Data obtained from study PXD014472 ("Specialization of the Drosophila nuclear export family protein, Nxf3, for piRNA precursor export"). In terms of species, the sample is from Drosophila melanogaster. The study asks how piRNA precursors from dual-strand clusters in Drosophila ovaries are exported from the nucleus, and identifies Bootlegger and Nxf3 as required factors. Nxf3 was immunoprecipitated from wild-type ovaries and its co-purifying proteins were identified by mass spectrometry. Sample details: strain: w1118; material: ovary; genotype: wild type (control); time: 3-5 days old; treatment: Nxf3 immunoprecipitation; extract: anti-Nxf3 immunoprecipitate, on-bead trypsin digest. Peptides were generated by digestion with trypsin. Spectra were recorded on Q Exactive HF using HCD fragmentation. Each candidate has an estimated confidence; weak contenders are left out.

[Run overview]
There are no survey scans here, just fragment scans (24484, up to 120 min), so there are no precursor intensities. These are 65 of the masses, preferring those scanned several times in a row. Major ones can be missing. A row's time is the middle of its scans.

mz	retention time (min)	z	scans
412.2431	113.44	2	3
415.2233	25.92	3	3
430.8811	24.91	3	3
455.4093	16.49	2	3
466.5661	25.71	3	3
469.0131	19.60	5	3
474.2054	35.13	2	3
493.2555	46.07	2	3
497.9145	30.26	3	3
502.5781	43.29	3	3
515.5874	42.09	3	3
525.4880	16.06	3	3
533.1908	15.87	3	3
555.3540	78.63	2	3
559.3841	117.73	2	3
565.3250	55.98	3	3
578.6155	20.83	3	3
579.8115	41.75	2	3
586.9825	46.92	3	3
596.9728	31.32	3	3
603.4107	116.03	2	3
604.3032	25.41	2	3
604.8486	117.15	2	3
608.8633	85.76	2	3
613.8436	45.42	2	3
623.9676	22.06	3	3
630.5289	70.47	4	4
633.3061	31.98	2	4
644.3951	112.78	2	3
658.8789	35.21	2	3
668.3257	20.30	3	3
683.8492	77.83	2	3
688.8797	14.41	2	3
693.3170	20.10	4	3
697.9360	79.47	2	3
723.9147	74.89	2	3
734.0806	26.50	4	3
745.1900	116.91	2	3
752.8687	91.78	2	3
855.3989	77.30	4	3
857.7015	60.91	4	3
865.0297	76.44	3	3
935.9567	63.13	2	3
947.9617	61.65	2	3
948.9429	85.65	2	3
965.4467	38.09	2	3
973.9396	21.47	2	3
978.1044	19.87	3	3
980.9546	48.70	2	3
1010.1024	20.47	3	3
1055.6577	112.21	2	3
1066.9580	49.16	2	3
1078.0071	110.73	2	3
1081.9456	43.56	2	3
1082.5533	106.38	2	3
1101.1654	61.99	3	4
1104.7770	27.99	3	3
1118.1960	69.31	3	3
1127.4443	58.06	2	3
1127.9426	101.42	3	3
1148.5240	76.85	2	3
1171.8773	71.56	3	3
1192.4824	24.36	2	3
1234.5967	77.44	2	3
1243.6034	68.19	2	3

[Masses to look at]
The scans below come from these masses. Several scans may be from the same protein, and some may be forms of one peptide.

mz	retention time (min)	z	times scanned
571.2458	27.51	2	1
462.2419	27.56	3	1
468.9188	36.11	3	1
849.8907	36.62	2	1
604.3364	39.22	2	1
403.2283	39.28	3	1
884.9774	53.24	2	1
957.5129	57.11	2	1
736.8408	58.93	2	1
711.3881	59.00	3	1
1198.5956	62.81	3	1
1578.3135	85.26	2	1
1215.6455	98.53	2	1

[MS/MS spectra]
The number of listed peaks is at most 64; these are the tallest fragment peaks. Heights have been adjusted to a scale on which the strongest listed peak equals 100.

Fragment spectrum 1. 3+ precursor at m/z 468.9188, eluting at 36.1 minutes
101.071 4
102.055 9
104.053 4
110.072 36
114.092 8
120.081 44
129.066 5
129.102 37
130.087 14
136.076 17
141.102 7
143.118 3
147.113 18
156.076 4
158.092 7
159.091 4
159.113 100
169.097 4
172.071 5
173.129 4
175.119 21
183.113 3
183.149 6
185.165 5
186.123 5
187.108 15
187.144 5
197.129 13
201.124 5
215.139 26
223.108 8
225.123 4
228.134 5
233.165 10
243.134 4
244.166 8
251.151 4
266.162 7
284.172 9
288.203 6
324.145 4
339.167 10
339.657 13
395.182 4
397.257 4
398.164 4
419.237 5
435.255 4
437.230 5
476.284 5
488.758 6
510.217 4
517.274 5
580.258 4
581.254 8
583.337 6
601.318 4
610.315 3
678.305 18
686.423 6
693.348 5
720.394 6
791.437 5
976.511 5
Proposed sequence: SVEINAAHWIHK
P(correct): 0.99
Protein: Dodeca-satellite-binding protein 1, isoform A (Dp1, Q7KN75)
Interpreted peaks:
y1 147.113
y2 284.172
y3 397.257
y4 583.337
y5 720.394
y6 791.437
y8 976.511
y8++ 488.758
b2 187.108
y1-H2O 129.102
y1-NH3 130.087
y2-H2O 266.162
b2-H2O 169.097
a2 159.113
internal AHW 395.182
internal HWI 437.230
immonium E 102.055
immonium H 110.072
immonium W 159.091

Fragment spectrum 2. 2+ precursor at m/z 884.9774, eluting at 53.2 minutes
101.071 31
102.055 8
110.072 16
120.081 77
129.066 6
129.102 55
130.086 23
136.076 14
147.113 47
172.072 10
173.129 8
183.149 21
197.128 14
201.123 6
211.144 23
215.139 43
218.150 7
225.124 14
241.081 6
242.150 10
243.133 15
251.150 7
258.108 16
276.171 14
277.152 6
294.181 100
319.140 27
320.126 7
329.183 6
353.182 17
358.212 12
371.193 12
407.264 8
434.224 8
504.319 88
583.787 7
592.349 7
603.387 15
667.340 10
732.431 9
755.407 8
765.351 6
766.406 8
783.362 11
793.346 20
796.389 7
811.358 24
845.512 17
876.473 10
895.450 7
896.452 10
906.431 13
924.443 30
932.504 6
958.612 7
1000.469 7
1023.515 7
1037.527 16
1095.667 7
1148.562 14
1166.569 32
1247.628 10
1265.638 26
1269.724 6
Proposed sequence: EIQESSHIIEVPIFK
P(correct): 0.99
Protein: Dodeca-satellite-binding protein 1, isoform A (Dp1, Q7KN75)
Interpreted peaks:
y1 147.113
y2 294.181
y3 407.264
y4 504.319
y5 603.387
y6 732.431
y7 845.512
y11 1269.724
b2 243.133
b3 371.193
b7 811.358
b8 924.443
b9 1037.527
b10 1166.569
b10++ 583.787
b11 1265.638
y1-H2O 129.102
y1-NH3 130.086
y2-H2O 276.171
y2-NH3 277.152
y13-NH3++ 755.407
b2-H2O 225.124
b3-H2O 353.182
b7-H2O 793.346
b8-H2O 906.431
b10-H2O 1148.562
b11-H2O 1247.628
a1 102.055
a2 215.139
a7 783.362
a8 896.452
precursor-NH3++ 876.473
internal PI-CO 183.149
internal VP 197.128
internal PI 211.144
internal IQ 242.150
internal HI 251.150
internal QE 258.108
internal PIF 358.212
immonium Q 101.071
immonium H 110.072
immonium F 120.081

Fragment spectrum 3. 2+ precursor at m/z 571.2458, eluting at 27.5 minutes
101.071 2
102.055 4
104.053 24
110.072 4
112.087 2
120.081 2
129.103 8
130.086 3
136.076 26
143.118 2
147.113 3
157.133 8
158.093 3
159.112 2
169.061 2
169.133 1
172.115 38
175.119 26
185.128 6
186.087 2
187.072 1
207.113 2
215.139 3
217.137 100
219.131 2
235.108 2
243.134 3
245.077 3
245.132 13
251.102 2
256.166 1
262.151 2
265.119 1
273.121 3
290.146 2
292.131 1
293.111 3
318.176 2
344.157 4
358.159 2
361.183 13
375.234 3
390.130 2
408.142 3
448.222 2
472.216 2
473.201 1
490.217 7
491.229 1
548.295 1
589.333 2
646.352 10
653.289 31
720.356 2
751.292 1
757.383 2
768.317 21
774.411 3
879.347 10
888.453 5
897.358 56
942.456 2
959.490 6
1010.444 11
Proposed sequence: MIEDYEADR
P(correct): 0.99
Protein: Dodeca-satellite-binding protein 1, isoform A (Dp1, Q7KN75)
Interpreted peaks:
y1 175.119
y2 290.146
y3 361.183
y5 653.289
y6 768.317
y7 897.358
y8 1010.444
b2 245.132
y1-NH3 158.093
y2-NH3 273.121
y3-NH3 344.157
y4-H2O 472.216
y4-NH3 473.201
y6-NH3 751.292
y7-H2O 879.347
a2 217.137
internal AD 187.072
internal IE-CO 215.139
internal IE 243.134
internal ED 245.077
internal YE-CO 265.119
internal YE 293.111
internal IED 358.159
internal EDY-H2O 390.130
internal EDY 408.142
immonium E 102.055
immonium M 104.053
immonium R-NH3 112.087
immonium Y 136.076

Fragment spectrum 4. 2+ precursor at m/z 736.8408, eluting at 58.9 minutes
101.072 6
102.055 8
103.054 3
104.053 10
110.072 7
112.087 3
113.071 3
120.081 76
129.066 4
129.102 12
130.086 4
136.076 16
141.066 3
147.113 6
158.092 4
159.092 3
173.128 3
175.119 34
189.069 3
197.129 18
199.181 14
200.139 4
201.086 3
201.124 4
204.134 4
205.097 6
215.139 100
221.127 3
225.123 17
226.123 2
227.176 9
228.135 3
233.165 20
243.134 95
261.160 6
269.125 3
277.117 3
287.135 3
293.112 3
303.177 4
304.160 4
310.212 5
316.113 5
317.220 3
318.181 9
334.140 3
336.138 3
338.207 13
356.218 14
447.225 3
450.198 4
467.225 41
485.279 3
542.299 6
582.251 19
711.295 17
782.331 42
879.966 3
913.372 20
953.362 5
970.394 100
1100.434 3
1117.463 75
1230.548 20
Proposed sequence: ELLFGMAEDYER
P(correct): 0.99
Protein: Dodeca-satellite-binding protein 1, isoform A (Dp1, Q7KN75)
Interpreted peaks:
y1 175.119
y2 304.160
y3 467.225
y4 582.251
y5 711.295
y6 782.331
y7 913.372
y8 970.394
y9 1117.463
y10 1230.548
b2 243.134
b3 356.218
y1-NH3 158.092
y2-NH3 287.135
y3-NH3 450.198
y8-NH3 953.362
y9-NH3 1100.434
b2-H2O 225.123
b3-H2O 338.207
b4-H2O 485.279
b5-H2O 542.299
a1 102.055
a2 215.139
internal GM 189.069
internal LL-CO 199.181
internal AE 201.086
internal FG 205.097
internal LL 227.176
internal LF-CO 233.165
internal LF 261.160
internal YE 293.112
internal AED 316.113
internal LFG 318.181
internal FGM 336.138
immonium M 104.053
immonium R-NH3 112.087
immonium F 120.081
immonium Y 136.076

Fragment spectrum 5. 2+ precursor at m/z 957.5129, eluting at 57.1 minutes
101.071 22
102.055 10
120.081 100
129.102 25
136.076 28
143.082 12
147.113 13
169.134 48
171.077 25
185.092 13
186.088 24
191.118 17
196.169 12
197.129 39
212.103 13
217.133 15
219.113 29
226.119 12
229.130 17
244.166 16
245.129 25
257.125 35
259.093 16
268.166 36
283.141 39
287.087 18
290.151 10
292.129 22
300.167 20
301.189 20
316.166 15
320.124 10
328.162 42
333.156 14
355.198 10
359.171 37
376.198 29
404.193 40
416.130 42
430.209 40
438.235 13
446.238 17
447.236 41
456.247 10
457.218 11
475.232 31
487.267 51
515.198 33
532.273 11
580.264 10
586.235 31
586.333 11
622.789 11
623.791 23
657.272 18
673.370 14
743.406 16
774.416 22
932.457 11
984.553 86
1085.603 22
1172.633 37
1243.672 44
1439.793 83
Proposed sequence: FAAGGAPVASTPITSVWGPK
P(correct): 0.99
Protein: Dodeca-satellite-binding protein 1, isoform A (Dp1, Q7KN75)
Interpreted peaks:
y1 147.113
y2 244.166
y3 301.189
y4 487.267
y5 586.333
y6 673.370
y7 774.416
y9 984.553
y10 1085.603
y11 1172.633
y12 1243.672
y14 1439.793
b2 219.113
b3 290.151
b5 404.193
b6 475.232
y1-H2O 129.102
b6-H2O 457.218
a2 191.118
a5 376.198
a6 447.236
internal AGG 186.088
internal GAP 226.119
internal AAGG 257.125
internal APV 268.166
internal GGAP 283.141
internal PVAS 355.198
internal SVWG 430.209
internal PVAST 456.247
immonium F 120.081

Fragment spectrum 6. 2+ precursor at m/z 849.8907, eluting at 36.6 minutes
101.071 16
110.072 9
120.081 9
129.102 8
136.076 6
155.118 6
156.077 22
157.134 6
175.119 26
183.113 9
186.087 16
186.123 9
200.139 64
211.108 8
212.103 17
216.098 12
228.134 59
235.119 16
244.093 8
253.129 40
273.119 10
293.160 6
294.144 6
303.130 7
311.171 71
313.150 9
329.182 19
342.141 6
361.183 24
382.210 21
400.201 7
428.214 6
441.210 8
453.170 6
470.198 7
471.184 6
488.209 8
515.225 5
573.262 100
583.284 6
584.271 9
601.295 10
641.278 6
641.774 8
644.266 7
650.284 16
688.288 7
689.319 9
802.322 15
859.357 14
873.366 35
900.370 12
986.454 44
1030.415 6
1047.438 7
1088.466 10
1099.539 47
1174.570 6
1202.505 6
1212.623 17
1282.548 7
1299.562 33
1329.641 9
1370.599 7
Proposed sequence: NLTAPNTQSQEDFPH
P(correct): 0.99
Protein: Dodeca-satellite-binding protein 1, isoform A (Dp1, Q7KN75)
Interpreted peaks:
y1 156.077
y2 253.129
y3 400.201
y4 515.225
y5 644.266
y7 859.357
y9 1088.466
y10 1202.505
y11++ 650.284
y12 1370.599
b2 228.134
b3 329.182
y2-H2O 235.119
y11-H2O++ 641.278
y11-NH3++ 641.774
b2-NH3 211.108
b3-H2O 311.171
b4-H2O 382.210
b12-NH3 1282.548
a2 200.139
internal PN 212.103
internal NT 216.098
internal PNT 313.150
internal PNTQ 441.210
immonium Q 101.071
immonium H 110.072
immonium F 120.081

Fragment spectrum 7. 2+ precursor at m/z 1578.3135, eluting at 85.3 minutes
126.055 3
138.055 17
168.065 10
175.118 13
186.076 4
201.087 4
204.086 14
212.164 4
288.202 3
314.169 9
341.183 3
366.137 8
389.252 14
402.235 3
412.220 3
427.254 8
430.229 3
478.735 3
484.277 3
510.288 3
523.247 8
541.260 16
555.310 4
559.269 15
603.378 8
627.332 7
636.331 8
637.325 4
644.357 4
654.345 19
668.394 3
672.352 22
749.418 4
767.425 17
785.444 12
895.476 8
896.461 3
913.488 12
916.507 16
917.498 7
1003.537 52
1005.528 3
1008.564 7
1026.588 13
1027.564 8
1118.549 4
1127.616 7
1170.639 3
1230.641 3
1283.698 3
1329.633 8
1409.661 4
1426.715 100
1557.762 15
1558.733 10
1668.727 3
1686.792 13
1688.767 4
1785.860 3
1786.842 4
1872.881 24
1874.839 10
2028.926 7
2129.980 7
Proposed sequence: GSTIAEILQLTGVSVEMPPNDSPSETITLR
P(correct): 0.99
Protein: Dodeca-satellite-binding protein 1, isoform A (Dp1, Q7KN75)
Interpreted peaks:
y1 175.118
y2 288.202
y3 389.252
y5 603.378
y8 916.507
y9 1003.537
y10 1118.549
y13 1426.715
y14 1557.762
y15 1686.792
y16 1785.860
y17 1872.881
b5 430.229
b6 559.269
b7 672.352
b8 785.444
b9 913.488
b10 1026.588
b11 1127.616
b13 1283.698
b4-H2O 341.183
b5-H2O 412.220
b6-H2O 541.260
b7-H2O 654.345
b8-H2O 767.425
b9-H2O 895.476
b9-NH3 896.461
b10-H2O 1008.564
a5 402.235
a7 644.357
internal AE 201.087
internal IAE 314.169
internal IAEI 427.254
internal EILQ 484.277

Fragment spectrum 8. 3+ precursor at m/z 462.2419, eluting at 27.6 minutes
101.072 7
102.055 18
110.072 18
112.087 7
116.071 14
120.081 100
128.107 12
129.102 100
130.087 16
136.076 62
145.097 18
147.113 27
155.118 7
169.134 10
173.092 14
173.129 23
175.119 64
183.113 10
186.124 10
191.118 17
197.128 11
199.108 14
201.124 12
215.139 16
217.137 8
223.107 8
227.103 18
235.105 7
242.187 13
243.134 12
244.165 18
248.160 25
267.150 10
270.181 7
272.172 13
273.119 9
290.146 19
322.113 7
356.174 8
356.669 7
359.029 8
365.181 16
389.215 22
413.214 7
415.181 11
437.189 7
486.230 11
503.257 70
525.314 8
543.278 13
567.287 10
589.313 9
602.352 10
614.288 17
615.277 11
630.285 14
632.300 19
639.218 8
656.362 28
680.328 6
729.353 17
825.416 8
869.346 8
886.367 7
Proposed sequence: IKLEGDPENVDR
P(correct): 0.99
Protein: Dodeca-satellite-binding protein 1, isoform A (Dp1, Q7KN75)
Interpreted peaks:
y1 175.119
y2 290.146
y3 389.215
y4 503.257
y5 632.300
y6 729.353
y6++ 365.181
b2 242.187
b6 656.362
y2-NH3 273.119
y4-NH3 486.230
y5-H2O 614.288
y5-NH3 615.277
y6-H2O++ 356.174
y6-NH3++ 356.669
b3-H2O++ 169.134
internal LEGD 415.181
immonium E 102.055
immonium R-NH3 112.087

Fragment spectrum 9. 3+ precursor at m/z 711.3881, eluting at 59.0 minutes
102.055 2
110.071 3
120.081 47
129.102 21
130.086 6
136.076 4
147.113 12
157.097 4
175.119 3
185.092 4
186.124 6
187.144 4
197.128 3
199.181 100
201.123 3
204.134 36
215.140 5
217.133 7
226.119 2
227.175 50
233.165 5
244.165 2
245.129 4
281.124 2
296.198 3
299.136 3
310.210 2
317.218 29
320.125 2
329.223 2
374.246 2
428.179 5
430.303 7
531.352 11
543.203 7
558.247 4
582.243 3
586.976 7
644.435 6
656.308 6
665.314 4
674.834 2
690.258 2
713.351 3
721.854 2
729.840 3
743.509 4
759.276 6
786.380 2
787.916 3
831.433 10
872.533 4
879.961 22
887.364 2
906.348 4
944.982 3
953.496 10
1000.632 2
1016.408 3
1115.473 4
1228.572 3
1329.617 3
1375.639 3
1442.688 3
Proposed sequence: IIFPSNEDTDKEVITIIGK
P(correct): 0.99
Protein: Dodeca-satellite-binding protein 1, isoform A (Dp1, Q7KN75)
Interpreted peaks:
y1 147.113
y2 204.134
y3 317.218
y4 430.303
y5 531.352
y6 644.435
y7 743.509
y9 1000.632
y14++ 787.916
y15++ 831.433
y16++ 879.961
y16+++ 586.976
y17++ 953.496
b2 227.175
b3 374.246
y1-H2O 129.102
y1-NH3 130.086
y2-H2O 186.124
y17-NH3++ 944.982
a2 199.181
internal PS-CO 157.097
internal PS 185.092
internal IT-CO 187.144
internal IT-H2O 197.128
internal IT 215.140
internal FP-CO 217.133
internal FP 245.129
internal PSN-H2O 281.124
internal PSN 299.136
internal PSNE 428.179
internal PSNED 543.203
immonium E 102.055
immonium F 120.081

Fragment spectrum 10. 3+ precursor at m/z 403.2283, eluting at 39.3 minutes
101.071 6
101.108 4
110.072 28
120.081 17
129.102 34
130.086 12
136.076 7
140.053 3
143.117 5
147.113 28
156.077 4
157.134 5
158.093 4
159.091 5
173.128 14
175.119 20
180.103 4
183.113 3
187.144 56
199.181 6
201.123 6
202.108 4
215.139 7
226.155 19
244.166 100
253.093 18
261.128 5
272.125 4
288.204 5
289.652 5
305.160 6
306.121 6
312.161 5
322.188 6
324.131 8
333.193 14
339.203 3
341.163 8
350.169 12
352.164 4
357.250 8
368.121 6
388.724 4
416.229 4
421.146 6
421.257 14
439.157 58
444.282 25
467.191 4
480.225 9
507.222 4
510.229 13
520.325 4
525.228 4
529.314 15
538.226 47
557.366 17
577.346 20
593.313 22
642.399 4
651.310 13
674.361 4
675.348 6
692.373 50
Proposed sequence: ADHDVIISLPK
P(correct): 0.99
Protein: Dodeca-satellite-binding protein 1, isoform A (Dp1, Q7KN75)
Interpreted peaks:
y1 147.113
y2 244.166
y3 357.250
y4 444.282
y5 557.366
b3 324.131
b4 439.157
b5 538.226
b6 651.310
y1-H2O 129.102
y1-NH3 130.086
y2-H2O 226.155
b3-H2O 306.121
b4-H2O 421.146
a5 510.229
internal IS-CO 173.128
internal IS-H2O 183.113
internal IS 201.123
internal DH 253.093
internal HDV 352.164
internal DHD 368.121
internal DHDV 467.191
immonium K 101.108
immonium H 110.072

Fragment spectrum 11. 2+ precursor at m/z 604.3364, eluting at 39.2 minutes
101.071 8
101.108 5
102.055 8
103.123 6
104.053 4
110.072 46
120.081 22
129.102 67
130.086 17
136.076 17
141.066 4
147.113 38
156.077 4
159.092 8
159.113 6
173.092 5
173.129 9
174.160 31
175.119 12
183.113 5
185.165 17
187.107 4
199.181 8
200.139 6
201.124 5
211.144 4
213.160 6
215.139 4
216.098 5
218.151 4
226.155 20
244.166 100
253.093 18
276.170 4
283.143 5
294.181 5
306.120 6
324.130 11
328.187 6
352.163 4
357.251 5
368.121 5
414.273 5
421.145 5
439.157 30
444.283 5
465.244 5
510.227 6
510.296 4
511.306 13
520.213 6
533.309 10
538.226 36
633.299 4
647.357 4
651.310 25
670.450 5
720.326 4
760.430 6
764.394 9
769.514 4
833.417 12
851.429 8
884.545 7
The same neutral mass as scan 10, in a different charge state and at about the same time. The peaks in common include scan 10's b3, b4, b5, b6, y1, y2, y3 and y4.
Proposed sequence: ADHDVIISLPK
P(correct): 0.99
Protein: Dodeca-satellite-binding protein 1, isoform A (Dp1, Q7KN75)
Interpreted peaks:
y1 147.113
y2 244.166
y3 357.251
y4 444.283
y6 670.450
y7 769.514
y8 884.545
y9++ 511.306
b3 324.130
b4 439.157
b5 538.226
b6 651.310
b7 764.394
b8 851.429
y1-H2O 129.102
y1-NH3 130.086
y2-H2O 226.155
b3-H2O 306.120
b4-H2O 421.145
b5-H2O 520.213
b6-H2O 633.299
b8-H2O 833.417
a5 510.227
internal IS-CO 173.129
internal IS-H2O 183.113
internal VI-CO 185.165
internal IS 201.124
internal LP 211.144
internal VI 213.160
internal DH 253.093
internal DVI 328.187
internal HDV 352.163
internal DHD 368.121
internal HDVI 465.244
immonium K 101.108
immonium H 110.072

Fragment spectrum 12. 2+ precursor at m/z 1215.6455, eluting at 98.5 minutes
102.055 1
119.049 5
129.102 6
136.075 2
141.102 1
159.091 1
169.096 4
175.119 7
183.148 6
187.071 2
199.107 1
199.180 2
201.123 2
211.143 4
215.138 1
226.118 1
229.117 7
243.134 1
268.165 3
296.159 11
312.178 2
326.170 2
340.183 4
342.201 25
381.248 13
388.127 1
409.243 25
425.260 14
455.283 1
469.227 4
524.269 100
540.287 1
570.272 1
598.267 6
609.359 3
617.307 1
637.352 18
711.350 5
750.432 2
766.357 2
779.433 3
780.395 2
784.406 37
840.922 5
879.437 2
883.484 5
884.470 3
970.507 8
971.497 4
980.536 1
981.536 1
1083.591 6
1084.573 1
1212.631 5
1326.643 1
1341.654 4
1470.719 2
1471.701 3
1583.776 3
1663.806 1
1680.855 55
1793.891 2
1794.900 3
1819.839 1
Proposed sequence: [Gln->pyro-Glu]-QALLDLIPIEEELSVPFDLHR
P(correct): 0.99
Protein: Dodeca-satellite-binding protein 1, isoform A (Dp1, Q7KN75)
Interpreted peaks:
y1 175.119
y2 312.178
y3 425.260
y4 540.287
y6 784.406
y8 970.507
y9 1083.591
y10 1212.631
y12 1470.719
y14 1680.855
y14++ 840.922
b3 296.159
b4 409.243
b5 524.269
b6 637.352
b7 750.432
a3 268.165
a4 381.248
a6 609.359
internal IP-CO 183.148
internal LS 201.123
internal IP 211.143
internal IE-CO 215.138
internal LD 229.117
internal IE 243.134
internal PIE 340.183
internal LLD 342.201
internal LLDL 455.283
internal PIEE 469.227
internal PIEEE 598.267
internal PIEEEL 711.350
immonium E 102.055

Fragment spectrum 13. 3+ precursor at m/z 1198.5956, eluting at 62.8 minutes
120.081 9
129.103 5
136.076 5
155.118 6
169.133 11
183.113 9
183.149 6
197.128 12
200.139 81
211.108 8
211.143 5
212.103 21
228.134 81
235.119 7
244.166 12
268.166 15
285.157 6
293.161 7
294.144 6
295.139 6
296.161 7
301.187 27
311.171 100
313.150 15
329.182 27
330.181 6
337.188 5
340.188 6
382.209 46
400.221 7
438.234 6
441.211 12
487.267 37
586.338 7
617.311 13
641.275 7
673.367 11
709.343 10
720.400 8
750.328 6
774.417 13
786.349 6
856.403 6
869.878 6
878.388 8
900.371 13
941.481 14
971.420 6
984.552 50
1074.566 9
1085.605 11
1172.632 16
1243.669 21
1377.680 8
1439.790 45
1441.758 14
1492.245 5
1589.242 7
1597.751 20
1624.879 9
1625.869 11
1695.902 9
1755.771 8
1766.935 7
Against scan 5, this peptide measures about 1679.75 Da heavier. Recurring here: that scan's y5, y6, y7, y9, y10, y11, y12 and y14.
Proposed sequence: NLTAPNTQSQEDFPHFAAGGAPVASTPITSVWGPK
P(correct): 0.99
Protein: Dodeca-satellite-binding protein 1, isoform A (Dp1, Q7KN75)
Interpreted peaks:
y2 244.166
y3 301.187
y4 487.267
y5 586.338
y6 673.367
y6++ 337.188
y7 774.417
y9 984.552
y10 1085.605
y11 1172.632
y12 1243.669
y14 1439.790
y14++ 720.400
y17 1624.879
y18 1695.902
y19 1766.935
y22++ 1074.566
y27++ 1377.680
y29++ 1492.245
b2 228.134
b3 329.182
b4 400.221
y1-H2O 129.103
y5-NH3++ 285.157
b2-NH3 211.108
b3-H2O 311.171
b4-H2O 382.209
a2 200.139
internal PV-CO 169.133
internal PI-CO 183.149
internal PV 197.128
internal PI 211.143
internal PN 212.103
internal PH 235.119
internal APV 268.166
internal PNT-H2O 295.139
internal PNT 313.150
internal PNTQ 441.211
immonium F 120.081
y17 M+1 1625.869

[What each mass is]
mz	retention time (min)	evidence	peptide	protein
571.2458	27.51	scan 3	MIEDYEADR	Dp1
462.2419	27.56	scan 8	IKLEGDPENVDR	Dp1
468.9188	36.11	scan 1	SVEINAAHWIHK	Dp1
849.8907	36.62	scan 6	NLTAPNTQSQEDFPH	Dp1
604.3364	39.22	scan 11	ADHDVIISLPK	Dp1
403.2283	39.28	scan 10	ADHDVIISLPK	Dp1
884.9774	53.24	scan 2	EIQESSHIIEVPIFK	Dp1
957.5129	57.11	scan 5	FAAGGAPVASTPITSVWGPK	Dp1
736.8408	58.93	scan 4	ELLFGMAEDYER	Dp1
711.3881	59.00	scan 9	IIFPSNEDTDKEVITIIGK	Dp1
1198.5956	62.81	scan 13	NLTAPNTQSQEDFPHFAAGGAPVASTPITSVWGPK	Dp1
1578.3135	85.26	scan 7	GSTIAEILQLTGVSVEMPPNDSPSETITLR	Dp1
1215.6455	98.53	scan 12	[Gln->pyro-Glu]-QALLDLIPIEEELSVPFDLHR	Dp1

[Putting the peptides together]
- Scans 1, 2, 3, 4, 5, 6, 7, 8, 9, 10, 11, 12 and 13: 12 peptides of Dodeca-satellite-binding protein 1, isoform A (Dp1, Q7KN75). These scans cover residues 333-362, 384-395, 424-435, 591-605, 776-794, 986-1006, 1058-1066, 1101-1111, 1206-1217 and 1266-1300 of its 1301 residues.